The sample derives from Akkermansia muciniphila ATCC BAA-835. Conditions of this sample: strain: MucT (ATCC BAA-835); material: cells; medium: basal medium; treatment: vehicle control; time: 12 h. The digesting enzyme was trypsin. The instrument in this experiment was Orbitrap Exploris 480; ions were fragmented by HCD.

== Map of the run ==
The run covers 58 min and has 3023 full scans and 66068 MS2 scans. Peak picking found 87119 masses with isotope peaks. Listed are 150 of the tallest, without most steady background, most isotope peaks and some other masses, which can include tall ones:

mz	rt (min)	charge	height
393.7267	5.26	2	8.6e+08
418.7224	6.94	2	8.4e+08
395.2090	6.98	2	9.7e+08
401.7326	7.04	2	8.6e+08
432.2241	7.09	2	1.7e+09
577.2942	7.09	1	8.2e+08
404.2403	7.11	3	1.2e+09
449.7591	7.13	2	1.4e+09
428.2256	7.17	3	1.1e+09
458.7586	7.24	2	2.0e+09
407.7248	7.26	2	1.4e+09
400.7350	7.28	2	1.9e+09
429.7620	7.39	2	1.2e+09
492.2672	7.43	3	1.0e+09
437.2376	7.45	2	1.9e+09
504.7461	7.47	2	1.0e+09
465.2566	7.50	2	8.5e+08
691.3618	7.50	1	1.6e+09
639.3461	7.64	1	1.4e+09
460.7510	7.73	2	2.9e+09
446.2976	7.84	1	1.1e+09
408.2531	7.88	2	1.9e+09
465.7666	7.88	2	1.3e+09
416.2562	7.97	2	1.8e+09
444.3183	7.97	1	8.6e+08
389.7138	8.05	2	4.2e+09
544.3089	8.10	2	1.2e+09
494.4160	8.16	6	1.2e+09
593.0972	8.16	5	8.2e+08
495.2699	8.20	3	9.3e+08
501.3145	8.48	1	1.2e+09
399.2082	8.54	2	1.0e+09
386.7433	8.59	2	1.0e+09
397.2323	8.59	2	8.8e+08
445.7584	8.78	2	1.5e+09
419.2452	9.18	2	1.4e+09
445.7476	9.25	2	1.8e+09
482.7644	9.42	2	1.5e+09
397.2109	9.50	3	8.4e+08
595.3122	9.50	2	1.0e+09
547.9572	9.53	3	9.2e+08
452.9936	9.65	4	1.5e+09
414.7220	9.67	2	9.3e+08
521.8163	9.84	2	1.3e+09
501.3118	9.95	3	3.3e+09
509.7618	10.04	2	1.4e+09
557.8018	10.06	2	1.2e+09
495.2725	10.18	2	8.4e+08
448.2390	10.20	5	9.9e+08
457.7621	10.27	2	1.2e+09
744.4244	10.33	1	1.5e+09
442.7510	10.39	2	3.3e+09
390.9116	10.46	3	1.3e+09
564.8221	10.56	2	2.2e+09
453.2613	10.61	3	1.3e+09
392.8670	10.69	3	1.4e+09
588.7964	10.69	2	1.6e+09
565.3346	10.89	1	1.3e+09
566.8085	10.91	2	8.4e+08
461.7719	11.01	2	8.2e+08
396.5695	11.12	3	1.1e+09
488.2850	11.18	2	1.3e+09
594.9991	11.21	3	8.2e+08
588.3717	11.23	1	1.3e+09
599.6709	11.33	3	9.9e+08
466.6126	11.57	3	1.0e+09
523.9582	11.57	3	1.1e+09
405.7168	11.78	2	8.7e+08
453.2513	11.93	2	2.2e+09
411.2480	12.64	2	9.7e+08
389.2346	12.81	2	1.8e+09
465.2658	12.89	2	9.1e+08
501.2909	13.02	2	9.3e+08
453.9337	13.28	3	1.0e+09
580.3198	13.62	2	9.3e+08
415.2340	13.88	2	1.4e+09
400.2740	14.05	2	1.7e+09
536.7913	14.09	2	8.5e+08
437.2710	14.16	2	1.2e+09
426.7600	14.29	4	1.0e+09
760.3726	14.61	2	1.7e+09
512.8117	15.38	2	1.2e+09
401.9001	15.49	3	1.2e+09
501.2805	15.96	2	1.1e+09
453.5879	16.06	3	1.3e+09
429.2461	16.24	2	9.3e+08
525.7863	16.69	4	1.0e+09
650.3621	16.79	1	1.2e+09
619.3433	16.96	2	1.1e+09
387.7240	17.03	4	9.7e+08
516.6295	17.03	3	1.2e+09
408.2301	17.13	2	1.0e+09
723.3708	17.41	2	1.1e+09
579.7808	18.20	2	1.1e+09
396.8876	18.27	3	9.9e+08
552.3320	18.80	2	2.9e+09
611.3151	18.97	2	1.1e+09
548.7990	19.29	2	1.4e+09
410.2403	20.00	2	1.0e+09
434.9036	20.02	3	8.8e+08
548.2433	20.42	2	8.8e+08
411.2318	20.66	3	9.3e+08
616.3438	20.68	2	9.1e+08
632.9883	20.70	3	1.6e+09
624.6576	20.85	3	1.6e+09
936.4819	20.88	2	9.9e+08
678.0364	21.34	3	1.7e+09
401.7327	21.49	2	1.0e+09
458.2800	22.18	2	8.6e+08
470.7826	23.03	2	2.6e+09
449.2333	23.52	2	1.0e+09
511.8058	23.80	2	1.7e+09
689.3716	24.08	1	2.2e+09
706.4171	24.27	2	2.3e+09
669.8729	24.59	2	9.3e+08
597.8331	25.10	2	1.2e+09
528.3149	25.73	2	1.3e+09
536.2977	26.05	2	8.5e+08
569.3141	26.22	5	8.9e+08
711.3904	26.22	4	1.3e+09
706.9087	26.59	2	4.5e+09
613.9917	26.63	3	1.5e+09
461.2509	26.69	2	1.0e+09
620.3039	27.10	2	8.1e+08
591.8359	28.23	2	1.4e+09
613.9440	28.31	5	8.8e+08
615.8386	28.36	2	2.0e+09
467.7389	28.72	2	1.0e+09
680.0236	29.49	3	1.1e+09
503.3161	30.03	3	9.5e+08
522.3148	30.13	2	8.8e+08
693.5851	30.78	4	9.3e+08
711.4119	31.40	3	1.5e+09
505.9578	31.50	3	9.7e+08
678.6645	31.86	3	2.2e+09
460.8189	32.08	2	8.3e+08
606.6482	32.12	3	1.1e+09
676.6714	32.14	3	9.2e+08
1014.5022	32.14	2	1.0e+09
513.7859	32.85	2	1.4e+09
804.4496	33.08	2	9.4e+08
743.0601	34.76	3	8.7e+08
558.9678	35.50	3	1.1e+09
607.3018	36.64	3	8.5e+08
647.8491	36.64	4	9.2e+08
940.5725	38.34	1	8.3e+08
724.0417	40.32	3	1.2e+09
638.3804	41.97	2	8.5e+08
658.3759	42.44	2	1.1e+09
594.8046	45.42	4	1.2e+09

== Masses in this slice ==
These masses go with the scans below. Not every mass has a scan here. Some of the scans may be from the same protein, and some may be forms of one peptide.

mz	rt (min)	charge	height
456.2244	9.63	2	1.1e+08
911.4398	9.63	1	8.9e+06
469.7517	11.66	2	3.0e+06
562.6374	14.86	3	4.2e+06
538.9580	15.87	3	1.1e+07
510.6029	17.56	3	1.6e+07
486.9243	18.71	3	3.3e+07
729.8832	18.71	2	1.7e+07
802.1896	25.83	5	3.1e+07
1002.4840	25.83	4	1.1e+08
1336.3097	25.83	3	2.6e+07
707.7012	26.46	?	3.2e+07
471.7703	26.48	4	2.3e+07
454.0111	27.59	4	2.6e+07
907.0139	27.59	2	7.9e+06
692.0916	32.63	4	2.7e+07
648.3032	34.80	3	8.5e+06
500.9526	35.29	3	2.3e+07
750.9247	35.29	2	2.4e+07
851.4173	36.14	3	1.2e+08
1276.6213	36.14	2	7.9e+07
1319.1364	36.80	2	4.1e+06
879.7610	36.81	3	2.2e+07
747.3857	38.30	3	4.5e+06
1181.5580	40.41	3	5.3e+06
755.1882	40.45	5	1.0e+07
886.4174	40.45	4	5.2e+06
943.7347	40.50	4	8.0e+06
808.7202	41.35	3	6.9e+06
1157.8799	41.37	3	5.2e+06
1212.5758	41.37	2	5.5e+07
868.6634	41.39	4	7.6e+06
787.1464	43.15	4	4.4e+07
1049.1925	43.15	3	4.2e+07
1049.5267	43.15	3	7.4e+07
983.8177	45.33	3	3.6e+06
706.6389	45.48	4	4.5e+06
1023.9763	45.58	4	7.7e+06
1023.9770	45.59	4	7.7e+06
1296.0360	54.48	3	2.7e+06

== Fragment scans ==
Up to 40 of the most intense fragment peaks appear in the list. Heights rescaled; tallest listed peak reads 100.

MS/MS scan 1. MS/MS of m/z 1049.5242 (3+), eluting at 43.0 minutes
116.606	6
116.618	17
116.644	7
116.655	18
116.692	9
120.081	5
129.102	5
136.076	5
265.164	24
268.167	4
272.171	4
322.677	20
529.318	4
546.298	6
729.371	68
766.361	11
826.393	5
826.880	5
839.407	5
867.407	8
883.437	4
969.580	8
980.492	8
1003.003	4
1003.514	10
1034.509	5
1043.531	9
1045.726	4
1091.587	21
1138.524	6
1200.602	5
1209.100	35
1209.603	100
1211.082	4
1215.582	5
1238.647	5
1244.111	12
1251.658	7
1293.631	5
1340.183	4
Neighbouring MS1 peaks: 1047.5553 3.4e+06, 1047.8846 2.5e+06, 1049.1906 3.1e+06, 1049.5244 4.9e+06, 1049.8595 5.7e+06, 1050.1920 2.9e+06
Ranked matches:
#1 GRVGLMDPWESPYYIILNANPDDRTPR via the M+1 peak (toss-up)
From: Prepilin-type N-terminal cleavage/methylation domain-containing protein (Amuc_0745, B2UQ46), if the peptide is right
Fragment matches: 136.08 Y immonium | 265.16 y4^2 | 272.17 y2 | 322.68 y5^2 | 529.32 y4 | 729.37 b7 | 826.39 b14^2 | 839.41 y7-NH3 | 1003.00 y17^2 | 1138.52 y10-NH3 | 1200.60 y20-NH3^2 | 1209.10 y20^2 | 1209.60 y20^2 iso1

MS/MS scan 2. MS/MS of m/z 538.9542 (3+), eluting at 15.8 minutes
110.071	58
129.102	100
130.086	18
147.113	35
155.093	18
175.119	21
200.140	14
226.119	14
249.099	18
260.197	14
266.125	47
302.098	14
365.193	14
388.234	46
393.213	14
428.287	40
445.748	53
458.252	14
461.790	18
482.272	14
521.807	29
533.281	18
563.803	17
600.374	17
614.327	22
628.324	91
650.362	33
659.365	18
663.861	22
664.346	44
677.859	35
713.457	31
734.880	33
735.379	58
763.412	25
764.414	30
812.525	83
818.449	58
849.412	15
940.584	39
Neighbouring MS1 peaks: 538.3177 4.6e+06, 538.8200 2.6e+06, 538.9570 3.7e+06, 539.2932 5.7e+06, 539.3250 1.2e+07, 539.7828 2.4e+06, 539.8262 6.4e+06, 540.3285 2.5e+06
Ranked matches:
#1 RIAAGCGRPLMEVNK (very likely)
From: Signal recognition particle protein (ffh, B2UPS9)
Fragment matches: 129.10 y1-H2O | 130.09 y1-NH3 | 147.11 y1 | 393.21 b8^2 | 533.28 precursor-NH3^3 | 563.80 b11^2 | 628.32 b12^2 | 677.86 b13^2 | 734.88 b14^2 | 735.38 b14^2 iso1
Probably mixed in: HQVLTAPAIK (2+), giving 260.20 y2 | 266.13 b2 | 365.19 b3 | 428.29 y4 | 600.37 y6 | 650.36 b6 | 713.46 y7 | 812.53 y8 | 818.45 b8 | 940.58 y9

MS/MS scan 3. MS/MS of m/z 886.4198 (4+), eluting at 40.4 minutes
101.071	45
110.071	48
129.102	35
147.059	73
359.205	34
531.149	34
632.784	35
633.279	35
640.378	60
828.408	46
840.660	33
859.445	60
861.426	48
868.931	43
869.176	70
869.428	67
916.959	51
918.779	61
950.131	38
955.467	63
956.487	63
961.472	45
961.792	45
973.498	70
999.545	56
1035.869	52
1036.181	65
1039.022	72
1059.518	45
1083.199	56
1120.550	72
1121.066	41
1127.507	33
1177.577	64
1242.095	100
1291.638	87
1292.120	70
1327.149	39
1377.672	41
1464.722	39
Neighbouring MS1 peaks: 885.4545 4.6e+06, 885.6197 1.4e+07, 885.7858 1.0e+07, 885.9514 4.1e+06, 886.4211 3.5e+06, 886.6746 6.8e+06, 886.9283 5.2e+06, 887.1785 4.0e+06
Ranked matches:
#1 SDC[Propionamide]NGLQTAVENYMLDNGRVPVAWSSREMTK (long shot)
From: Prepilin-type N-terminal cleavage/methylation domain-containing protein (Amuc_0745, B2UQ46), if the peptide is right
Fragment matches: 101.07 Q immonium | 129.10 y1-H2O | 531.15 b5-NH3 | 828.41 y21^3 | 859.45 y15^2 | 861.43 y22^3 | 916.96 y16^2 | 918.78 y24^3 | 961.47 y25^3 | 973.50 y17^2 | 1039.02 y18^2 | 1120.55 y19^2 | 1177.58 y20^2 | 1242.10 y21^2 | 1291.64 y11 | 1327.15 y23^2 | 1377.67 y24^2

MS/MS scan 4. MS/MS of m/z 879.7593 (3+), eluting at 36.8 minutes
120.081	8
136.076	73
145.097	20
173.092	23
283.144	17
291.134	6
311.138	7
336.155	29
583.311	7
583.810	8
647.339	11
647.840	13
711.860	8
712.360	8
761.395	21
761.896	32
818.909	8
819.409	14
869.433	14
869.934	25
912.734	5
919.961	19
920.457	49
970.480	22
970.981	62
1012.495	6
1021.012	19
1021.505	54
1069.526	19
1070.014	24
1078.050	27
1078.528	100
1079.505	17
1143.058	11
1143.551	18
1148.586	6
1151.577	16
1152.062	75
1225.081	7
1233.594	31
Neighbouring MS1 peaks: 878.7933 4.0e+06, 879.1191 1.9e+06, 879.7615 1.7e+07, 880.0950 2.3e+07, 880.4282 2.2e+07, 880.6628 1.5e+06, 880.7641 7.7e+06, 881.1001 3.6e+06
Ranked matches:
#1 TAYFNTTTTDVEGAPGLFFESRGR (very likely)
From: Prepilin-type N-terminal cleavage/methylation domain-containing protein (Amuc_0745, B2UQ46)
Fragment matches: 120.08 F immonium | 136.08 Y immonium | 145.10 a2 | 173.09 b2 | 336.16 b3 | 583.31 y10^2 | 583.81 y10^2 iso1 | 647.34 y12^2 | 647.84 y12^2 iso1 | 711.86 y13^2 | 712.36 y13^2 iso1 | 761.40 y14^2 | 761.90 y14^2 iso1 | 818.91 y15^2 | 819.41 y15^2 iso1 | 869.43 y16^2 | 869.93 y16^2 iso1 | 919.96 y17^2 | 970.48 y18^2 | 1012.50 y19-NH3^2 | 1021.01 y19^2 | 1148.59 y10-NH3

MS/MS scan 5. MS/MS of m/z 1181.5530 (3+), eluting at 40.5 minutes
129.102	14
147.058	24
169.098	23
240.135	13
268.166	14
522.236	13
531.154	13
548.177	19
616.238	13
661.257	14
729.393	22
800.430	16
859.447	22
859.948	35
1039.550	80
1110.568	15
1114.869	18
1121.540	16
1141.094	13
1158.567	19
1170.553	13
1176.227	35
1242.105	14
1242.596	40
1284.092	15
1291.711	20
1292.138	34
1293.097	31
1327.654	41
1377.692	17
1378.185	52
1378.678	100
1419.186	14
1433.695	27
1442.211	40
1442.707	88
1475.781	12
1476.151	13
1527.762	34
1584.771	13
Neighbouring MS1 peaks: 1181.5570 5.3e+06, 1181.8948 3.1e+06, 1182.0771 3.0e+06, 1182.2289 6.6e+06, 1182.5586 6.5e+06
Ranked matches:
#1 SDC[Propionamide]NGLQTAVENYMLDNGRVPVAWSSREMTK (long shot)
From: Prepilin-type N-terminal cleavage/methylation domain-containing protein (Amuc_0745, B2UQ46), if the peptide is right
Fragment matches: 129.10 y1-H2O | 531.15 b5-NH3 | 548.18 b5 | 661.26 b6 | 859.45 y15^2 | 859.95 y15^2 iso1 | 1242.11 y21^2 | 1377.69 y24^2 | 1378.19 y24^2 iso1 | 1378.68 y24^2 iso2

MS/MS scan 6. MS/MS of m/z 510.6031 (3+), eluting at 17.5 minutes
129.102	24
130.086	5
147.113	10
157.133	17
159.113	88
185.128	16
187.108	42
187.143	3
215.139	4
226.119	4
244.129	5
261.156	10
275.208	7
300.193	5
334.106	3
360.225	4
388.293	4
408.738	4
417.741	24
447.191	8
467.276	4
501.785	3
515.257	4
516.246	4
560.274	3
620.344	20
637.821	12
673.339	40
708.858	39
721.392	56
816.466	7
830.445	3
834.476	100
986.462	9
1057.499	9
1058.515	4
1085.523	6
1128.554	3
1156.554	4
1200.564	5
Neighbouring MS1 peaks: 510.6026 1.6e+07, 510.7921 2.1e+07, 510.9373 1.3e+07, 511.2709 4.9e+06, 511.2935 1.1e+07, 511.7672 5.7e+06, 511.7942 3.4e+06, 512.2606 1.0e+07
Ranked matches:
#1 IAAGC[Propionamide]GRPLMEVNK (likely)
From: Signal recognition particle protein (ffh, B2UPS9), if the peptide is right
Fragment matches: 129.10 y1-H2O | 130.09 y1-NH3 | 147.11 y1 | 157.13 a2 | 185.13 b2 | 244.13 y2-NH3 | 261.16 y2 | 360.23 y3 | 637.82 y11^2 | 673.34 y12^2 | 708.86 y13^2 | 830.45 y7

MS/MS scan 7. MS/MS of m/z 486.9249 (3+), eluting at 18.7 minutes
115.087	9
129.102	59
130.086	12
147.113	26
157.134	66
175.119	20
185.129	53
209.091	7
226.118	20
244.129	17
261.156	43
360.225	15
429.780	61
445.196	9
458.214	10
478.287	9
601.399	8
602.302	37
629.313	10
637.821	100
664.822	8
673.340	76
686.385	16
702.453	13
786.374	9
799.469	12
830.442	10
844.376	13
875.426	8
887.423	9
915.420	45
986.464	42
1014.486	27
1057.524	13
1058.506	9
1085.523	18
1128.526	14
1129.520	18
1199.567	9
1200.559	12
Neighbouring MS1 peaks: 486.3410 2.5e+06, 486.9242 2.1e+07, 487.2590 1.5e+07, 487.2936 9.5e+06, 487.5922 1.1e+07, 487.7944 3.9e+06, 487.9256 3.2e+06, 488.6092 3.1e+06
Ranked matches:
#1 IAAGCGRPLMEVNK (near certain)
From: Signal recognition particle protein (ffh, B2UPS9)
Fragment matches: 129.10 y1-H2O | 130.09 y1-NH3 | 147.11 y1 | 157.13 a2 | 185.13 b2 | 244.13 y2-NH3 | 261.16 y2 | 360.23 y3 | 602.30 y11^2 | 629.31 b7 | 637.82 y12^2 | 664.82 y13-NH3^2 | 673.34 y13^2 | 830.44 y7
Probably mixed in: DRTSLLIR (2+), giving 175.12 y1 | 601.40 y5 | 686.39 b6 | 702.45 y6 | 799.47 b7

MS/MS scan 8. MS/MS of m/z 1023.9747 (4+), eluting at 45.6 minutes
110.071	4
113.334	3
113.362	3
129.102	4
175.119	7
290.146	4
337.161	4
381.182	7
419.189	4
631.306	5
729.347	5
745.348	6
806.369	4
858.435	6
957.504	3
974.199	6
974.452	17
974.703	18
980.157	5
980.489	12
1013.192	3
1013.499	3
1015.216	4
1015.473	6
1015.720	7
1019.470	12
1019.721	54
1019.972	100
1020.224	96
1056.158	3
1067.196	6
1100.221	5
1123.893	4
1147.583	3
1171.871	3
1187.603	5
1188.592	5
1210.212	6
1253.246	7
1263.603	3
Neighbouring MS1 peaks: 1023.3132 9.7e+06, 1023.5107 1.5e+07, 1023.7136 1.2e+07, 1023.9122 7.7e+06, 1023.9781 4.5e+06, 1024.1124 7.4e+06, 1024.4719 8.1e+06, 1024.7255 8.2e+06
Ranked matches:
#1 QAHKDGQYYVTTAVDDDSRIMSILTNYMDRADEDR (very likely)
From: Prepilin-type N-terminal cleavage/methylation domain-containing protein (Amuc_0745, B2UQ46)
Fragment matches: 110.07 H immonium | 175.12 y1 | 290.15 y2 | 337.16 b3 | 381.18 y6^2 | 419.19 y3 | 729.35 y18^3 | 806.37 y13^2 | 974.20 y33^4 | 974.45 y33^4 iso1 | 974.70 y33^4 iso2 | 1019.47 precursor-H2O^4 | 1019.72 precursor-NH3^4 | 1019.97 precursor-NH3^4 iso1 | 1020.22 precursor-NH3^4 iso2 | 1171.87 y30^3 | 1210.21 y31^3

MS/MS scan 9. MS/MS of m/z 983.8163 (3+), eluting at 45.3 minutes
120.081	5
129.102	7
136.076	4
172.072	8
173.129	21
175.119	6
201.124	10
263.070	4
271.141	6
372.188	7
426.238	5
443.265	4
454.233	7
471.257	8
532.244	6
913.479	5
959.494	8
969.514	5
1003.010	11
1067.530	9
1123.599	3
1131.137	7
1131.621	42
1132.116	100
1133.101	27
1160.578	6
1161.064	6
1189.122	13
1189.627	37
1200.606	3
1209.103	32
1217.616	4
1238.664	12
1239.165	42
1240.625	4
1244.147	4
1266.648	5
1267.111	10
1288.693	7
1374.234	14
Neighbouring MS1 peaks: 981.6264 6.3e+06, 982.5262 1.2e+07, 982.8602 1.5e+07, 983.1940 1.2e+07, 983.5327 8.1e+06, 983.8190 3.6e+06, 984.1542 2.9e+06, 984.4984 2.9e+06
Ranked matches:
#1 VGLM[Oxidation]DPWESPYYIILNANPDDRTPR via the M+1 peak (very likely)
From: Prepilin-type N-terminal cleavage/methylation domain-containing protein (Amuc_0745, B2UQ46)
Fragment matches: 129.10 a2 | 136.08 Y immonium | 175.12 y1 | 532.24 b5 | 959.49 y16^2 | 1003.01 y17^2 | 1067.53 y18^2 | 1160.58 y19^2 | 1209.10 y20^2

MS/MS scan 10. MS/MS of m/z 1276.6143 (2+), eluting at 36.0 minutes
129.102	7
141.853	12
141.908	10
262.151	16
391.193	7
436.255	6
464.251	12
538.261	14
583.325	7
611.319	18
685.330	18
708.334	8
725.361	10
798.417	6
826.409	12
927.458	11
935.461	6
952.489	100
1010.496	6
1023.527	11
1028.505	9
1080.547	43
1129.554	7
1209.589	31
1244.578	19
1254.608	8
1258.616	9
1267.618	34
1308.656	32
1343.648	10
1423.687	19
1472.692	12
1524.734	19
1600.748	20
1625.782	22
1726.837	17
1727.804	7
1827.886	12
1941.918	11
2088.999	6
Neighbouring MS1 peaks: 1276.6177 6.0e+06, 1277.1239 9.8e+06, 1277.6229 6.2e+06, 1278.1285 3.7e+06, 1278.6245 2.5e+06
Ranked matches:
#1 KTAYFNTTTTDVEGAPGLFFESR (very likely)
From: Prepilin-type N-terminal cleavage/methylation domain-containing protein (Amuc_0745, B2UQ46)
Fragment matches: 262.15 y2 | 391.19 y3 | 436.26 a4 | 464.25 b4 | 538.26 y4 | 583.33 a5 | 611.32 b5 | 685.33 y5 | 708.33 b6-NH3 | 725.36 b6 | 798.42 y6 | 826.41 b7 | 927.46 b8 | 935.46 y8-NH3 | 952.49 y8 | 1010.50 b9-H2O | 1023.53 y9 | 1028.51 b9 | 1080.55 y10 | 1129.55 b10 | 1209.59 y11 | 1244.58 b11 | 1267.62 precursor-H2O^2 | 1308.66 y12 | 1343.65 b12 | 1423.69 y13 | 1472.69 b13 | 1524.73 y14 | 1600.75 b15 | 1625.78 y15 | 1726.84 y16 | 1827.89 y17 | 1941.92 y18 | 2089.00 y19

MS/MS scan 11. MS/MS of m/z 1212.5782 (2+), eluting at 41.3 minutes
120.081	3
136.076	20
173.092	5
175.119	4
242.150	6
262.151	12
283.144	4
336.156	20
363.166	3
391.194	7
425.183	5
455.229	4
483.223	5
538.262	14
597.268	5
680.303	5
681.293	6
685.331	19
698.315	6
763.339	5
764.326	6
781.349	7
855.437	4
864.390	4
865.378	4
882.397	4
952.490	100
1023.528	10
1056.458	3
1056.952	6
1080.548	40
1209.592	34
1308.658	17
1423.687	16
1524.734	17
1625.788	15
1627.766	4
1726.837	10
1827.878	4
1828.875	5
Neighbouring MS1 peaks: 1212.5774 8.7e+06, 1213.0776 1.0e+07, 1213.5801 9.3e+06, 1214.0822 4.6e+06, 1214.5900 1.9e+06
Against scan 10, the neutral mass is about 128.07 Da lighter. Shared peaks include that scan's y10, y11, y12, y13, y14, y15, y16 and y17.
Ranked matches:
#1 TAYFNTTTTDVEGAPGLFFESR (near certain)
From: Prepilin-type N-terminal cleavage/methylation domain-containing protein (Amuc_0745, B2UQ46)
Fragment matches: 120.08 F immonium | 136.08 Y immonium | 173.09 b2 | 175.12 y1 | 262.15 y2 | 336.16 b3 | 363.17 int(FNT) | 391.19 y3 | 425.18 int(YFN) | 455.23 a4 | 483.22 b4 | 538.26 y4 | 597.27 b5 | 680.30 b6-H2O | 681.29 b6-NH3 | 685.33 y5 | 698.32 b6 | 781.35 b7-H2O | 855.44 y7 | 882.40 b8-H2O | 952.49 y8 | 1023.53 y9 | 1080.55 y10 | 1209.59 y11 | 1308.66 y12 | 1423.69 y13 | 1524.73 y14 | 1625.79 y15 | 1726.84 y16 | 1827.88 y17 | 1828.88 y17 iso1

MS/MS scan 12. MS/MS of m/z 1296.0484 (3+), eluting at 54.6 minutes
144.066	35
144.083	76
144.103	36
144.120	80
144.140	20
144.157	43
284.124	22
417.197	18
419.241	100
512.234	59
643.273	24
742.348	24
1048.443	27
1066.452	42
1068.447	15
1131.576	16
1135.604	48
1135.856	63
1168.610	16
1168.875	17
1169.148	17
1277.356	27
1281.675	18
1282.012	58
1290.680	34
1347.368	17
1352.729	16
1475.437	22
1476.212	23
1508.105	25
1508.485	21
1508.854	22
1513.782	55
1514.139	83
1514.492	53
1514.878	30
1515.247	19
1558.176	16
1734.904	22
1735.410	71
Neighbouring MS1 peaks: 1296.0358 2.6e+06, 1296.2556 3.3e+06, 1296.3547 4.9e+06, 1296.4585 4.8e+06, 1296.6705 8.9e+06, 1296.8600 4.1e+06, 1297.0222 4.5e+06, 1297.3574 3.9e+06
Ranked matches: unknown

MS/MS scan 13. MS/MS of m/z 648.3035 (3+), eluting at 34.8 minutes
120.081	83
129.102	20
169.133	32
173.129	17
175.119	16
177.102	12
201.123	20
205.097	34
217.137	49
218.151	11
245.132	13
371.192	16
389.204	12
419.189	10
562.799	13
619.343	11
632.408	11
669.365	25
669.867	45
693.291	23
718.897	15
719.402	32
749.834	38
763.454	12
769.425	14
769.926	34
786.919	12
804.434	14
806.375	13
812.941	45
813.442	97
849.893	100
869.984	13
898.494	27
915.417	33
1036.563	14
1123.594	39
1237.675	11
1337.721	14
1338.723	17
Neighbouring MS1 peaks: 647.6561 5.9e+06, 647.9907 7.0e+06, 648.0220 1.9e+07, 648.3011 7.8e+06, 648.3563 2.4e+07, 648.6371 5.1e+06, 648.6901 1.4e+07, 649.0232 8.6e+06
Against scan 8, the neutral mass is about 2149.98 Da lighter. Recurring here: scan 8's y1, y3 and y13^2.
Ranked matches:
#1 IMSILTNYMDRADEDR (very likely)
From: Prepilin-type N-terminal cleavage/methylation domain-containing protein (Amuc_0745, B2UQ46)
Fragment matches: 175.12 y1 | 217.14 a2 | 245.13 b2 | 419.19 y3 | 693.29 y11^2 | 749.83 y12^2 | 806.38 y13^2 | 849.89 y14^2 | 915.42 y15^2
Probably mixed in: FGISTVTISSWMKASKAK (3+), giving 205.10 b2 | 218.15 y2 | 632.41 y6 | 763.45 y7 | 1036.56 y9 | 1123.59 y10 | 1337.72 y12

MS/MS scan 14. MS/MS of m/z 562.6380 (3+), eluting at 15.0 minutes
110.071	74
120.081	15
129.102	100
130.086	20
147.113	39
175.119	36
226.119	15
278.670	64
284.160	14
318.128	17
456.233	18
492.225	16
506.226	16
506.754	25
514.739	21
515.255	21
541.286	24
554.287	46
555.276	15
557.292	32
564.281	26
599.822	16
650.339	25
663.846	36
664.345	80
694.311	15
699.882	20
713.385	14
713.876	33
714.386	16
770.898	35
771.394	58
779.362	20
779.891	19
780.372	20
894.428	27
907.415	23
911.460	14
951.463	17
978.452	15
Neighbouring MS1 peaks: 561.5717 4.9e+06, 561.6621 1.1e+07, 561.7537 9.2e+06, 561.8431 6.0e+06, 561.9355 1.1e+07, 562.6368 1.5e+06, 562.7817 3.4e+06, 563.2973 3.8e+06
Ranked matches:
#1 RIAAGC[Propionamide]GRPLMEVNK (long shot)
From: Signal recognition particle protein (ffh, B2UPS9), if the peptide is right
Fragment matches: 129.10 y1-H2O | 130.09 y1-NH3 | 147.11 y1 | 663.85 b12^2 | 664.35 y12-H2O^2 | 713.39 b13^2

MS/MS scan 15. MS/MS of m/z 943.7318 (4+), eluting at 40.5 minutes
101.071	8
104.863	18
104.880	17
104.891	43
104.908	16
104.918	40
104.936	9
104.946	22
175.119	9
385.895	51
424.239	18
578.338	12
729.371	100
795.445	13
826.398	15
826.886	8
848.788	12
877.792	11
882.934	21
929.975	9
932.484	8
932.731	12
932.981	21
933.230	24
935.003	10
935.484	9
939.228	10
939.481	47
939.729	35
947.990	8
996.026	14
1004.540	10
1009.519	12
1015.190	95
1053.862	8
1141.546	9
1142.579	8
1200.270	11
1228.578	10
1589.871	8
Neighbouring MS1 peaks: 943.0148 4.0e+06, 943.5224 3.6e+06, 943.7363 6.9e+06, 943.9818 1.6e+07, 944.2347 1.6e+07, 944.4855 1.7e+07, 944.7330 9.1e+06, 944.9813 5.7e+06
Ranked matches:
#1 GRVGLMDPWESPYYIILNANPDDRTPRVQVGSR (very likely)
From: Prepilin-type N-terminal cleavage/methylation domain-containing protein (Amuc_0745, B2UQ46)
Fragment matches: 101.07 Q immonium | 175.12 y1 | 385.90 y10^3 | 424.24 y11^3 | 578.34 y10^2 | 729.37 b7 | 826.40 b14^2 | 848.79 y22^3 | 877.79 y23^3 | 882.93 b15^2 | 939.23 precursor-H2O^4 | 939.48 b16^2 | 947.99 y17^2 | 996.03 b17^2 | 1004.54 y18^2 | 1015.19 y26^3 | 1141.55 b10 | 1228.58 b11

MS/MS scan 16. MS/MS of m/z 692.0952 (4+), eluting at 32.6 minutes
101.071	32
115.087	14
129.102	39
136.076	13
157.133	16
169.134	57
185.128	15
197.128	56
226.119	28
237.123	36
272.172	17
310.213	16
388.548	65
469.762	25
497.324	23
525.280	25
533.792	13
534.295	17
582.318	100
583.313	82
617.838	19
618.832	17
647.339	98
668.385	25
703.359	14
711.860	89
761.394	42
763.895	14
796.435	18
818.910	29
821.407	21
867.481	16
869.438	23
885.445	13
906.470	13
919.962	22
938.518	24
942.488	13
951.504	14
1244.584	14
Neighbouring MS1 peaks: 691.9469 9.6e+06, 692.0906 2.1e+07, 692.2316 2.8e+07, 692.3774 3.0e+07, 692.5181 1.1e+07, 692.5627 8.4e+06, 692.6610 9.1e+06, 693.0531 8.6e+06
Relative to scan 4, the neutral mass is about 128.10 Da heavier. Recurring here: scan 4's y10^2, y12^2, y13^2, y14^2, y15^2, y16^2 and y17^2.
Ranked matches:
#1 KTAYFNTTTTDVEGAPGLFFESRGR (very likely)
From: Prepilin-type N-terminal cleavage/methylation domain-containing protein (Amuc_0745, B2UQ46)
Fragment matches: 136.08 Y immonium | 226.12 int(GAP) | 583.31 y10^2 | 618.83 y11^2 | 647.34 y12^2 | 703.36 y13-NH3^2 | 711.86 y13^2 | 761.39 y14^2 | 818.91 y15^2 | 869.44 y16^2 | 919.96 y17^2 | 1244.58 b11

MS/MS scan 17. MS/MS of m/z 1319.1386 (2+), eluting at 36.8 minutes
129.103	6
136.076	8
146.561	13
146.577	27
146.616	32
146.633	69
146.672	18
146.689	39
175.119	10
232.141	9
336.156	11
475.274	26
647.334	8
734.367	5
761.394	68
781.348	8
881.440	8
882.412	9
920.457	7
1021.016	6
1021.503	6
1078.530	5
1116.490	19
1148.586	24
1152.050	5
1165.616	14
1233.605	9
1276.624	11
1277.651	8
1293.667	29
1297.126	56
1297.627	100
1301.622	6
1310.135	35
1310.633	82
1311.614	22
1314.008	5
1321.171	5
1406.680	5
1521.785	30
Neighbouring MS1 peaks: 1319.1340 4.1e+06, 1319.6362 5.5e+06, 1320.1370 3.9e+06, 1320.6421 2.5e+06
Same neutral mass as scan 4, at another charge and at about the same time. Shared peaks include that scan's b3, y12^2 and y14^2.
Ranked matches:
#1 TAYFNTTTTDVEGAPGLFFESRGR (very likely)
From: Prepilin-type N-terminal cleavage/methylation domain-containing protein (Amuc_0745, B2UQ46)
Fragment matches: 136.08 Y immonium | 175.12 y1 | 232.14 y2 | 336.16 b3 | 475.27 y4 | 647.33 y12^2 | 734.37 y6-NH3 | 761.39 y14^2 | 781.35 b7-H2O | 1116.49 b10 | 1148.59 y10-NH3 | 1165.62 y10 | 1293.67 y12 | 1310.14 precursor-H2O^2 | 1310.63 precursor-NH3^2 | 1521.79 y14

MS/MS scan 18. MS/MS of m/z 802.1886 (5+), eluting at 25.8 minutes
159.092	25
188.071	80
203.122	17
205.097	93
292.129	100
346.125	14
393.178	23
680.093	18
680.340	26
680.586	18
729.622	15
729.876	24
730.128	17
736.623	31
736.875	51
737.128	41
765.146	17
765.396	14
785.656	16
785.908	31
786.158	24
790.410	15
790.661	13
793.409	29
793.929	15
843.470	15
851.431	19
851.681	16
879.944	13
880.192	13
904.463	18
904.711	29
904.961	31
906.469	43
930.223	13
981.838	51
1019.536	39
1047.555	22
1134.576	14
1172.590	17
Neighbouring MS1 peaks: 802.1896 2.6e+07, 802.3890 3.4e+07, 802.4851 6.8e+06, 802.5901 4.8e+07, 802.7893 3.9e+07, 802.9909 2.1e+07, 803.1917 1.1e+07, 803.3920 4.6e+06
Ranked matches:
#1 MVTKNVAVYSTGKDKQGSTADGHINNPELTEDNVTSW (toss-up)
From: Prepilin-type N-terminal cleavage/methylation domain-containing protein (Amuc_0745, B2UQ46), if the peptide is right
Fragment matches: 159.09 W immonium | 203.12 a2 | 205.10 y1 | 292.13 y2 | 346.13 int(TED) | 393.18 y3 | 843.47 b8

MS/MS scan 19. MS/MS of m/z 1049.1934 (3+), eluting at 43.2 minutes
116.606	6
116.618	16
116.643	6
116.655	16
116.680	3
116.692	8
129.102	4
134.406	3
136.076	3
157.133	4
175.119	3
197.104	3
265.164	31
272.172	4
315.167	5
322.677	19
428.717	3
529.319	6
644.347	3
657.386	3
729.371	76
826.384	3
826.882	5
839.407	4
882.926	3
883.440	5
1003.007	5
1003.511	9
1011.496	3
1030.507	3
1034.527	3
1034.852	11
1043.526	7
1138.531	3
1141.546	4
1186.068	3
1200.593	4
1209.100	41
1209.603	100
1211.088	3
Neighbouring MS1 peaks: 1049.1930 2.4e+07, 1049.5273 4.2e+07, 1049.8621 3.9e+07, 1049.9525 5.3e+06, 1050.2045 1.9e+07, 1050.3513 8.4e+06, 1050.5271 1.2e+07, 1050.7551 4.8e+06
Compared with scan 15, the neutral mass is about 626.34 Da lighter. Recurring here: scan 15's b7, b10, b14^2, b15^2 and y1. Moved by the same mass, divided by the ion's charge: scan 15's y10^2 to 265.16 (y4^2 here).
Ranked matches:
#1 GRVGLMDPWESPYYIILNANPDDRTPR (very likely)
From: Prepilin-type N-terminal cleavage/methylation domain-containing protein (Amuc_0745, B2UQ46)
Fragment matches: 136.08 Y immonium | 175.12 y1 | 197.10 b2-NH3 | 265.16 y4^2 | 272.17 y2 | 322.68 y5^2 | 428.72 y7^2 | 529.32 y4 | 644.35 y5 | 729.37 b7 | 826.38 b14^2 | 826.88 b14^2 iso1 | 839.41 y7-NH3 | 882.93 b15^2 | 1003.01 y17^2 | 1003.51 y17^2 iso1 | 1138.53 y10-NH3 | 1141.55 b10 | 1200.59 y20-NH3^2 | 1209.10 y20^2 | 1209.60 y20^2 iso1

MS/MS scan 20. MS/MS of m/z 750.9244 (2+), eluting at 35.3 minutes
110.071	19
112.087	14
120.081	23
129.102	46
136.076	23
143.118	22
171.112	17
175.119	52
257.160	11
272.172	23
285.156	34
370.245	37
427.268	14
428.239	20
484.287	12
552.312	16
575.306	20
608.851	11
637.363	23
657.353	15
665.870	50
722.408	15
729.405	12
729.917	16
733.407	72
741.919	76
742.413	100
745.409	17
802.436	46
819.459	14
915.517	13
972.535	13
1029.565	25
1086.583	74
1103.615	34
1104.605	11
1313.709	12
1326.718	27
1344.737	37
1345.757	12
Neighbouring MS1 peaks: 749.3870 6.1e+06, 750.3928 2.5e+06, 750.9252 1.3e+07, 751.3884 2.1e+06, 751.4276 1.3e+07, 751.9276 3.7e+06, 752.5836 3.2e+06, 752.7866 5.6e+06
Ranked matches:
#1 GLGGLGGGLGGLFGGRR (very likely)
From: Signal recognition particle protein (ffh, B2UPS9)
Fragment matches: 112.09 R-NH3 immonium | 120.08 F immonium | 143.12 a2 | 171.11 b2 | 175.12 y1 | 257.16 a4 | 285.16 b4 | 428.24 y4-NH3 | 552.31 y12^2 | 575.31 y5-NH3 | 608.85 y13^2 | 637.36 y14^2 | 657.35 y15-NH3^2 | 665.87 y15^2 | 722.41 y16^2 | 741.92 precursor-H2O^2 | 742.41 precursor-NH3^2 | 745.41 y7-NH3 | 802.44 y8-NH3 | 819.46 y8 | 915.52 y9-NH3 | 972.54 y10-NH3 | 1029.57 y11-NH3 | 1086.58 y12-NH3 | 1103.62 y12 | 1313.71 y15-NH3 | 1326.72 b16

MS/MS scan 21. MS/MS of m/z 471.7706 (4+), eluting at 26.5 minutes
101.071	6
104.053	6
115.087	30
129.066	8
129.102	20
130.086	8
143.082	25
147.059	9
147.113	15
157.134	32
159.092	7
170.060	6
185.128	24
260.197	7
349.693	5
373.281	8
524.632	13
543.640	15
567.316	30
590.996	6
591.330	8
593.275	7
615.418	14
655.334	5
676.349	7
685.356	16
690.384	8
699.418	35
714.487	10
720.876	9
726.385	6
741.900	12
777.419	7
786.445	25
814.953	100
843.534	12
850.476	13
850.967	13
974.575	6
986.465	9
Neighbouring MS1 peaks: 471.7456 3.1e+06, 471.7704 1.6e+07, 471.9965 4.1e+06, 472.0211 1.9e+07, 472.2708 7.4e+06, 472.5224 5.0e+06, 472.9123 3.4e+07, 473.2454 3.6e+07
Against scan 7, this peptide measures about 425.30 Da heavier. The peaks in common include that scan's b2 and y1. Moved by the same mass, divided by the ion's charge: that scan's y11^2 to 814.95 (y14^2 here), y12^2 to 850.48 (y15^2 here).
Ranked matches:
#1 IAAGC[Propionamide]GRPLMEVNKLIK (likely)
From: Signal recognition particle protein (ffh, B2UPS9), if the peptide is right
Fragment matches: 101.07 int(AG-CO) | 104.05 M immonium | 115.09 int(AA-CO) | 129.07 int(AG) | 129.10 y1-H2O | 130.09 y1-NH3 | 143.08 int(AA) | 147.11 y1 | 157.13 a2 | 185.13 b2 | 260.20 y2 | 373.28 y3 | 524.63 y13^3 | 543.64 y14^3 | 567.32 y15^3 | 591.00 y16^3 | 591.33 y16^3 iso1 | 615.42 y5 | 699.42 y12^2 | 714.49 y6 | 786.45 y13^2 | 814.95 y14^2 | 843.53 y7 | 850.48 y15^2 | 974.58 y8

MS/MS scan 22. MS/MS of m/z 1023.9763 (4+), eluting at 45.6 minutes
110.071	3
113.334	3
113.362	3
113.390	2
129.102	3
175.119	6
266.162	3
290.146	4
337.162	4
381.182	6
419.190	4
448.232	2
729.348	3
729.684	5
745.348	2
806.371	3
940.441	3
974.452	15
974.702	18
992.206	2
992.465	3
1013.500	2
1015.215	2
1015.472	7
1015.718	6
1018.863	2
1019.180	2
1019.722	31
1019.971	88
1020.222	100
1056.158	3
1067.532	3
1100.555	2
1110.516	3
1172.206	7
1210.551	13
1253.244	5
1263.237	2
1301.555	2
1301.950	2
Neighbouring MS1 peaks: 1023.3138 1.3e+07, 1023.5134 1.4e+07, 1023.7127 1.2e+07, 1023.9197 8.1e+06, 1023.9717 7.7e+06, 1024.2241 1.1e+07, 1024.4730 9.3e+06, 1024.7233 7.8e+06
Same precursor as scan 8 and at about the same time. Shared peaks include that scan's b3, y1, y2, y3, y6^2, y13^2 and y18^3.
Ranked matches:
#1 QAHKDGQYYVTTAVDDDSRIMSILTNYMDRADEDR (toss-up)
From: Prepilin-type N-terminal cleavage/methylation domain-containing protein (Amuc_0745, B2UQ46), if the peptide is right
Fragment matches: 110.07 H immonium | 175.12 y1 | 290.15 y2 | 337.16 b3 | 381.18 y6^2 | 419.19 y3 | 448.23 b4-NH3 | 729.35 y18^3 | 729.68 y18^3 iso1 | 806.37 y13^2 | 1019.72 precursor-NH3^4 | 1019.97 precursor-NH3^4 iso1 | 1020.22 precursor-NH3^4 iso2

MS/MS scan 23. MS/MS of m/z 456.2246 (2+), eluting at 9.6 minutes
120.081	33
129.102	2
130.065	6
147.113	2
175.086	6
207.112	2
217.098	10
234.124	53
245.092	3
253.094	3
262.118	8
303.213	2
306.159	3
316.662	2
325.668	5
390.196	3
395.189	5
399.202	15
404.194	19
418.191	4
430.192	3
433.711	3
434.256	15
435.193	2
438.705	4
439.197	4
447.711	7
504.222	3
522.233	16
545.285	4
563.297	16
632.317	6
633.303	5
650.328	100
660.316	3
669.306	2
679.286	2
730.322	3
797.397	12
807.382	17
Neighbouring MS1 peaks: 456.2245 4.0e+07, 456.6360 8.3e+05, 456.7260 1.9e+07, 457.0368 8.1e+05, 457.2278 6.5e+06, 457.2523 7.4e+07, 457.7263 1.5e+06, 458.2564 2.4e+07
Ranked matches:
#1 NFSEMRK (near certain)
From: Signal recognition particle protein (ffh, B2UPS9)
Fragment matches: 120.08 F immonium | 129.10 y1-H2O | 147.11 y1 | 234.12 a2 | 245.09 b2-NH3 | 262.12 b2 | 303.21 y2 | 316.66 y5-H2O^2 | 325.67 y5^2 | 390.20 y6-H2O^2 | 399.20 y6^2 | 434.26 y3 | 447.71 precursor-NH3^2 | 504.22 int(SEMR) | 545.29 y4-H2O | 563.30 y4 | 632.32 y5-H2O | 633.30 y5-NH3 | 650.33 y5 | 797.40 y6

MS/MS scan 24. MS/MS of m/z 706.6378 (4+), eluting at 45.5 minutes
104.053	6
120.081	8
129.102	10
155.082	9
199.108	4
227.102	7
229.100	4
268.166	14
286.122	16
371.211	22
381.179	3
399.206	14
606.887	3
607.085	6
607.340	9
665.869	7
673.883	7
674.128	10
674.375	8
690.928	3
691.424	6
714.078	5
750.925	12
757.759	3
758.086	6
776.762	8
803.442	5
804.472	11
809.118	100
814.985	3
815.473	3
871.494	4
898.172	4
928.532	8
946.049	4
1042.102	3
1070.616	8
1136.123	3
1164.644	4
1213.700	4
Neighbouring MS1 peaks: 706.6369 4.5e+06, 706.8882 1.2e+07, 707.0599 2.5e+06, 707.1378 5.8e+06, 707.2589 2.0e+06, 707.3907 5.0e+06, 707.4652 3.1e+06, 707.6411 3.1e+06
Ranked matches:
#1 MPGLPGMGGGLGGLKGLGGLGGGLGGLFGGRR (very likely)
From: Signal recognition particle protein (ffh, B2UPS9)
Fragment matches: 104.05 M immonium | 120.08 F immonium | 155.08 int(PG) | 229.10 b2 | 268.17 int(PGL) | 286.12 b3 | 371.21 y3-NH3 | 399.21 b4 | 665.87 y15^2 | 673.88 y31^4 | 674.13 y31^4 iso1 | 674.38 y31^4 iso2 | 714.08 y25^3 | 750.93 y17^2 | 757.76 y26^3 | 758.09 y26^3 iso1 | 776.76 y27^3 | 809.12 y28^3 | 814.99 y18^2 | 898.17 y31^3 | 928.53 y21^2 | 1042.10 y24^2 | 1070.62 y25^2 | 1136.12 y26^2 | 1164.64 y27^2

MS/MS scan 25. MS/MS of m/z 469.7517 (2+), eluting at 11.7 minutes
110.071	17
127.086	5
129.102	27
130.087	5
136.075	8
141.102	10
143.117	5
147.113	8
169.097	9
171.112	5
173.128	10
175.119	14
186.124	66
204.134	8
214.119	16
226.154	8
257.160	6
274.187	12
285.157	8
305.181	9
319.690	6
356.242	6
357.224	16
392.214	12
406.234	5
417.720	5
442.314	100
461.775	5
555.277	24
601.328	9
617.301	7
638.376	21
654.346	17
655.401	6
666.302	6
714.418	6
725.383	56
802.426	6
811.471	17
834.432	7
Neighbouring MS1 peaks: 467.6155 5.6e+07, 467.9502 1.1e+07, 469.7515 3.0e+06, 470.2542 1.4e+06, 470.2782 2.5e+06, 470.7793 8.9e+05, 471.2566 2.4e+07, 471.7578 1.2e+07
Ranked matches:
#1 NVAVYSTGK (near certain)
From: Prepilin-type N-terminal cleavage/methylation domain-containing protein (Amuc_0745, B2UQ46)
Fragment matches: 129.10 y1-H2O | 130.09 y1-NH3 | 136.08 Y immonium | 143.12 int(VA-CO) | 147.11 y1 | 171.11 int(VA) | 186.12 a2 | 204.13 y2 | 214.12 b2 | 257.16 a3 | 285.16 b3 | 305.18 y3 | 392.21 y4 | 555.28 y5 | 654.35 y6 | 725.38 y7

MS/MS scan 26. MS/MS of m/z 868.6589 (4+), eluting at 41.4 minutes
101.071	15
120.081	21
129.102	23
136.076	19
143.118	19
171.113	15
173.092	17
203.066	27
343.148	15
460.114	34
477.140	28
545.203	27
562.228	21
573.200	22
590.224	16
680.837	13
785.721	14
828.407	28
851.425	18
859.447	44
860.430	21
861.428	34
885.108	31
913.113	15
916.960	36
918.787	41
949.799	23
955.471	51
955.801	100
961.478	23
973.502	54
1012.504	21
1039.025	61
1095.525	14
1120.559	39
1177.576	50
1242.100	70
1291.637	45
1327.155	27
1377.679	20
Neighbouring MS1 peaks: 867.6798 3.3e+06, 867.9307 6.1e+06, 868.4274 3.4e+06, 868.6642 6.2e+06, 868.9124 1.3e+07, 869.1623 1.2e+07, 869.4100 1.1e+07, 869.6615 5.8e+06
Ranked matches:
#1 SDCNGLQTAVENYMLDNGRVPVAWSSREMTK (near certain)
From: Prepilin-type N-terminal cleavage/methylation domain-containing protein (Amuc_0745, B2UQ46)
Fragment matches: 101.07 Q immonium | 129.10 y1-H2O | 136.08 Y immonium | 143.12 int(GL-CO) | 171.11 int(GL) | 173.09 int(TA) | 203.07 b2 | 460.11 b5-NH3 | 477.14 b5 | 562.23 a6 | 573.20 b6-NH3 | 590.22 b6 | 828.41 y21^3 | 859.45 y15^2 | 861.43 y22^3 | 885.11 y23^3 | 916.96 y16^2 | 918.79 y24^3 | 961.48 y25^3 | 973.50 y17^2 | 1039.03 y18^2 | 1095.53 y9 | 1120.56 y19^2 | 1177.58 y20^2 | 1242.10 y21^2 | 1291.64 y11 | 1327.16 y23^2 | 1377.68 y24^2

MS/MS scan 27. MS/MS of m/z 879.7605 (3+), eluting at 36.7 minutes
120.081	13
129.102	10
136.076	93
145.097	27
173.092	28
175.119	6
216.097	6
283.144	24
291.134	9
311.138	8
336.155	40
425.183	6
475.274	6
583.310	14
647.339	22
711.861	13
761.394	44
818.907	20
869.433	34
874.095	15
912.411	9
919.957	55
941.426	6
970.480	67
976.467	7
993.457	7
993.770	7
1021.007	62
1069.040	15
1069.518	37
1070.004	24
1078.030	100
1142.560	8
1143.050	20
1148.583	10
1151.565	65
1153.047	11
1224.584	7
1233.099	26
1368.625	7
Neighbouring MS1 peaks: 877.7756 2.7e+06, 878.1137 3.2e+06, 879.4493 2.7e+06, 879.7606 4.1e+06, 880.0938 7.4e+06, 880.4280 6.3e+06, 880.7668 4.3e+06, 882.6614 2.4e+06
The same neutral mass as scan 17, at another charge and at about the same time. Recurring here: scan 17's b3, y1, y4, y12^2 and y14^2.
Ranked matches:
#1 TAYFNTTTTDVEGAPGLFFESRGR (near certain)
From: Prepilin-type N-terminal cleavage/methylation domain-containing protein (Amuc_0745, B2UQ46)
Fragment matches: 120.08 F immonium | 136.08 Y immonium | 145.10 a2 | 173.09 b2 | 175.12 y1 | 216.10 int(NT) | 283.14 int(YF-CO) | 311.14 int(YF) | 336.16 b3 | 425.18 int(YFN) | 475.27 y4 | 583.31 y10^2 | 647.34 y12^2 | 711.86 y13^2 | 761.39 y14^2 | 818.91 y15^2 | 869.43 y16^2 | 919.96 y17^2 | 970.48 y18^2 | 1021.01 y19^2 | 1069.52 y20-NH3^2 | 1078.03 y20^2 | 1142.56 y21-H2O^2 | 1143.05 y21-NH3^2 | 1148.58 y10-NH3 | 1151.57 y21^2 | 1224.58 y22-NH3^2 | 1233.10 y22^2

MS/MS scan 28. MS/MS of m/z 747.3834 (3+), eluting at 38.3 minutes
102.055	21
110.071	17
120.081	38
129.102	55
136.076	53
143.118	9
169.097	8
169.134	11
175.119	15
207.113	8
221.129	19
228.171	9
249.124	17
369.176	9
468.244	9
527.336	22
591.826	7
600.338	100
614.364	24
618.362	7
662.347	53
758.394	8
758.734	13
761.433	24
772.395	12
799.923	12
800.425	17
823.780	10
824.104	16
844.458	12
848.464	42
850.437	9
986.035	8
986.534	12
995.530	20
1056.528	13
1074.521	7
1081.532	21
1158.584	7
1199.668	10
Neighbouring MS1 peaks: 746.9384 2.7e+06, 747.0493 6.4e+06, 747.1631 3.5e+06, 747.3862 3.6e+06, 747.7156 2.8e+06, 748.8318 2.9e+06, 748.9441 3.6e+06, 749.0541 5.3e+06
Ranked matches: not identified
A peptide near this m/z would explain some peaks: YGVKGLYNGEYFSFSPAALR (3+), giving 175.12 y1 | 614.36 y6 | 618.36 b6 | 761.43 y7 | 848.46 y8 | 995.53 y9 | 1081.53 b10

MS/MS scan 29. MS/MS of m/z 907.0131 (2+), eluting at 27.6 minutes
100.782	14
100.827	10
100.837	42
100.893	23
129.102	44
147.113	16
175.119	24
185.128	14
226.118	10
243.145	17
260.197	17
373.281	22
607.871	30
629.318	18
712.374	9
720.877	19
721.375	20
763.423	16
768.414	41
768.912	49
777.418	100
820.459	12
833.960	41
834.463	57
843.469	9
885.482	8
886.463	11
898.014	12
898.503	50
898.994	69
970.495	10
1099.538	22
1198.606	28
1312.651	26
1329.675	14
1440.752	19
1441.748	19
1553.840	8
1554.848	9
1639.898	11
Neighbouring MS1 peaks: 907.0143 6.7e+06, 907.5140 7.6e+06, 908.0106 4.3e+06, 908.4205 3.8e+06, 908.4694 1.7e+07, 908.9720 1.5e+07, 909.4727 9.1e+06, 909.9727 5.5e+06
Compared with scan 7, this peptide measures about 354.26 Da heavier. Shared peaks include that scan's b2, b7 and y1.
Ranked matches:
#1 IAAGCGRPLMEVNKLIK (near certain)
From: Signal recognition particle protein (ffh, B2UPS9)
Fragment matches: 129.10 y1-H2O | 147.11 y1 | 185.13 b2 | 243.15 int(NK) | 260.20 y2 | 373.28 y3 | 629.32 b7 | 720.88 b14^2 | 721.38 b14^2 iso1 | 768.41 b15-H2O^2 | 768.91 b15-NH3^2 | 777.42 b15^2 | 833.96 b16^2 | 834.46 b16^2 iso1 | 898.01 precursor-H2O^2 | 898.50 precursor-NH3^2 | 970.50 b10 | 1099.54 b11 | 1198.61 b12 | 1312.65 b13 | 1440.75 b14 | 1441.75 b14 iso1 | 1553.84 b15 | 1554.85 b15 iso1

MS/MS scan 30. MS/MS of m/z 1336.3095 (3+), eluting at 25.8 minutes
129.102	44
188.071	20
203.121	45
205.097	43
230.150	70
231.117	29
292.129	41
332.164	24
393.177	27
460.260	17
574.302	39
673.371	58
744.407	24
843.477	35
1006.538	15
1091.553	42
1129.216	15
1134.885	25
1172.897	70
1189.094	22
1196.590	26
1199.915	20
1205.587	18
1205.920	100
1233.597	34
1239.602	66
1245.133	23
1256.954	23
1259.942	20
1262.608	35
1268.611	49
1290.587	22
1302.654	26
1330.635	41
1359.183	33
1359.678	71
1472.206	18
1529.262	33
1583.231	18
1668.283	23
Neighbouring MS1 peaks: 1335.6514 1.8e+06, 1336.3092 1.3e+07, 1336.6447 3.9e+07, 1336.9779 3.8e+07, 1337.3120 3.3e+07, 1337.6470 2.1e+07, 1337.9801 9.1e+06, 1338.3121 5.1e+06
Ranked matches:
#1 MVTKNVAVYSTGKDKQGSTADGHINNPELTEDNVTSW (very likely)
From: Prepilin-type N-terminal cleavage/methylation domain-containing protein (Amuc_0745, B2UQ46)
Fragment matches: 203.12 a2 | 205.10 y1 | 230.15 int(TK) | 231.12 b2 | 292.13 y2 | 332.16 b3 | 393.18 y3 | 460.26 b4 | 574.30 b5 | 673.37 b6 | 744.41 b7 | 843.48 b8 | 1006.54 b9 | 1091.55 b21^2 | 1245.13 b24^2 | 1290.59 y11 | 1330.64 precursor-NH3^3 | 1359.18 b26^2 | 1359.68 b26^2 iso1 | 1472.21 b28^2

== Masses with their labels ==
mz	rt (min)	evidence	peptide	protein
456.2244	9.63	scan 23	NFSEMRK	ffh
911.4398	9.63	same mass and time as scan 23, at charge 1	NFSEMRK	ffh
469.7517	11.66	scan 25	NVAVYSTGK	Prepilin-type N-terminal cleavage/methylation domain-containing protein (B2UQ46)
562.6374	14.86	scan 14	RIAAGC[Propionamide]GRPLMEVNK (only a guess)	ffh, if the peptide is right
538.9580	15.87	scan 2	RIAAGCGRPLMEVNK	ffh
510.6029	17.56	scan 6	IAAGC[Propionamide]GRPLMEVNK (uncertain)	ffh, if the peptide is right
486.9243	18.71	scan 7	IAAGCGRPLMEVNK	ffh
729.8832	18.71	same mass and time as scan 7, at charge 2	IAAGCGRPLMEVNK	ffh
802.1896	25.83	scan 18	MVTKNVAVYSTGKDKQGSTADGHINNPELTEDNVTSW (uncertain)	Prepilin-type N-terminal cleavage/methylation domain-containing protein (B2UQ46), if the peptide is right
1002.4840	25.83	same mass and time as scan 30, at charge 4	MVTKNVAVYSTGKDKQGSTADGHINNPELTEDNVTSW	Prepilin-type N-terminal cleavage/methylation domain-containing protein (B2UQ46)
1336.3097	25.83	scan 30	MVTKNVAVYSTGKDKQGSTADGHINNPELTEDNVTSW	Prepilin-type N-terminal cleavage/methylation domain-containing protein (B2UQ46)
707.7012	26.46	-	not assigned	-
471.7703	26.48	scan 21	IAAGC[Propionamide]GRPLMEVNKLIK (uncertain)	ffh, if the peptide is right
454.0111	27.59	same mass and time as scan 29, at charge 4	IAAGCGRPLMEVNKLIK	ffh
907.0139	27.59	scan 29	IAAGCGRPLMEVNKLIK	ffh
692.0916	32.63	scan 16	KTAYFNTTTTDVEGAPGLFFESRGR	Prepilin-type N-terminal cleavage/methylation domain-containing protein (B2UQ46)
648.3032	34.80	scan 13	IMSILTNYMDRADEDR	Prepilin-type N-terminal cleavage/methylation domain-containing protein (B2UQ46)
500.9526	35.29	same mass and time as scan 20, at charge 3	GLGGLGGGLGGLFGGRR	ffh
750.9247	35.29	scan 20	GLGGLGGGLGGLFGGRR	ffh
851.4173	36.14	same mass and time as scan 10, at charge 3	KTAYFNTTTTDVEGAPGLFFESR	Prepilin-type N-terminal cleavage/methylation domain-containing protein (B2UQ46)
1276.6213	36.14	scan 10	KTAYFNTTTTDVEGAPGLFFESR	Prepilin-type N-terminal cleavage/methylation domain-containing protein (B2UQ46)
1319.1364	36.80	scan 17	TAYFNTTTTDVEGAPGLFFESRGR	Prepilin-type N-terminal cleavage/methylation domain-containing protein (B2UQ46)
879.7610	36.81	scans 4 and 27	TAYFNTTTTDVEGAPGLFFESRGR	Prepilin-type N-terminal cleavage/methylation domain-containing protein (B2UQ46)
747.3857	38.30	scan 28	not assigned	-
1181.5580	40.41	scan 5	SDC[Propionamide]NGLQTAVENYMLDNGRVPVAWSSREMTK (only a guess)	Prepilin-type N-terminal cleavage/methylation domain-containing protein (B2UQ46), if the peptide is right
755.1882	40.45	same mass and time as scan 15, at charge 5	GRVGLMDPWESPYYIILNANPDDRTPRVQVGSR	Prepilin-type N-terminal cleavage/methylation domain-containing protein (B2UQ46)
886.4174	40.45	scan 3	SDC[Propionamide]NGLQTAVENYMLDNGRVPVAWSSREMTK (only a guess)	Prepilin-type N-terminal cleavage/methylation domain-containing protein (B2UQ46), if the peptide is right
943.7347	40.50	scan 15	GRVGLMDPWESPYYIILNANPDDRTPRVQVGSR	Prepilin-type N-terminal cleavage/methylation domain-containing protein (B2UQ46)
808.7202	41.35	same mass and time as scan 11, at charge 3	TAYFNTTTTDVEGAPGLFFESR	Prepilin-type N-terminal cleavage/methylation domain-containing protein (B2UQ46)
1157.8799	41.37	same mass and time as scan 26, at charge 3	SDCNGLQTAVENYMLDNGRVPVAWSSREMTK	Prepilin-type N-terminal cleavage/methylation domain-containing protein (B2UQ46)
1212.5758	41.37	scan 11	TAYFNTTTTDVEGAPGLFFESR	Prepilin-type N-terminal cleavage/methylation domain-containing protein (B2UQ46)
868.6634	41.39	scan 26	SDCNGLQTAVENYMLDNGRVPVAWSSREMTK	Prepilin-type N-terminal cleavage/methylation domain-containing protein (B2UQ46)
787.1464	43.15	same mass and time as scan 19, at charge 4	GRVGLMDPWESPYYIILNANPDDRTPR	Prepilin-type N-terminal cleavage/methylation domain-containing protein (B2UQ46)
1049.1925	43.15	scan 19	GRVGLMDPWESPYYIILNANPDDRTPR	Prepilin-type N-terminal cleavage/methylation domain-containing protein (B2UQ46)
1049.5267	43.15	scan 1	GRVGLMDPWESPYYIILNANPDDRTPR via the M+1 peak (uncertain)	Prepilin-type N-terminal cleavage/methylation domain-containing protein (B2UQ46), if the peptide is right
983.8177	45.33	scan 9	VGLM[Oxidation]DPWESPYYIILNANPDDRTPR via the M+1 peak	Prepilin-type N-terminal cleavage/methylation domain-containing protein (B2UQ46)
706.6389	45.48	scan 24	MPGLPGMGGGLGGLKGLGGLGGGLGGLFGGRR	ffh
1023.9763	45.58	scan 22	QAHKDGQYYVTTAVDDDSRIMSILTNYMDRADEDR (uncertain)	Prepilin-type N-terminal cleavage/methylation domain-containing protein (B2UQ46), if the peptide is right
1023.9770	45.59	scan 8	QAHKDGQYYVTTAVDDDSRIMSILTNYMDRADEDR	Prepilin-type N-terminal cleavage/methylation domain-containing protein (B2UQ46)
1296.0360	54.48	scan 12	not assigned	-

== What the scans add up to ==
- Scans 2, 7, 20, 23, 24 and 29: 6 peptides of Signal recognition particle protein (ffh, B2UPS9). These scans cover residues 399-423 and 448-479 of its 479 residues. Scans 6, 14 and 21 may belong here too.
- Scans 4, 8, 9, 10, 11, 13, 15, 16, 17, 19, 25, 26, 27 and 30: 12 peptides of Prepilin-type N-terminal cleavage/methylation domain-containing protein (Amuc_0745, B2UQ46). These scans cover residues 50-115 and 121-213 of its 213 residues. Scans 1, 3, 5, 18 and 22 may belong here too.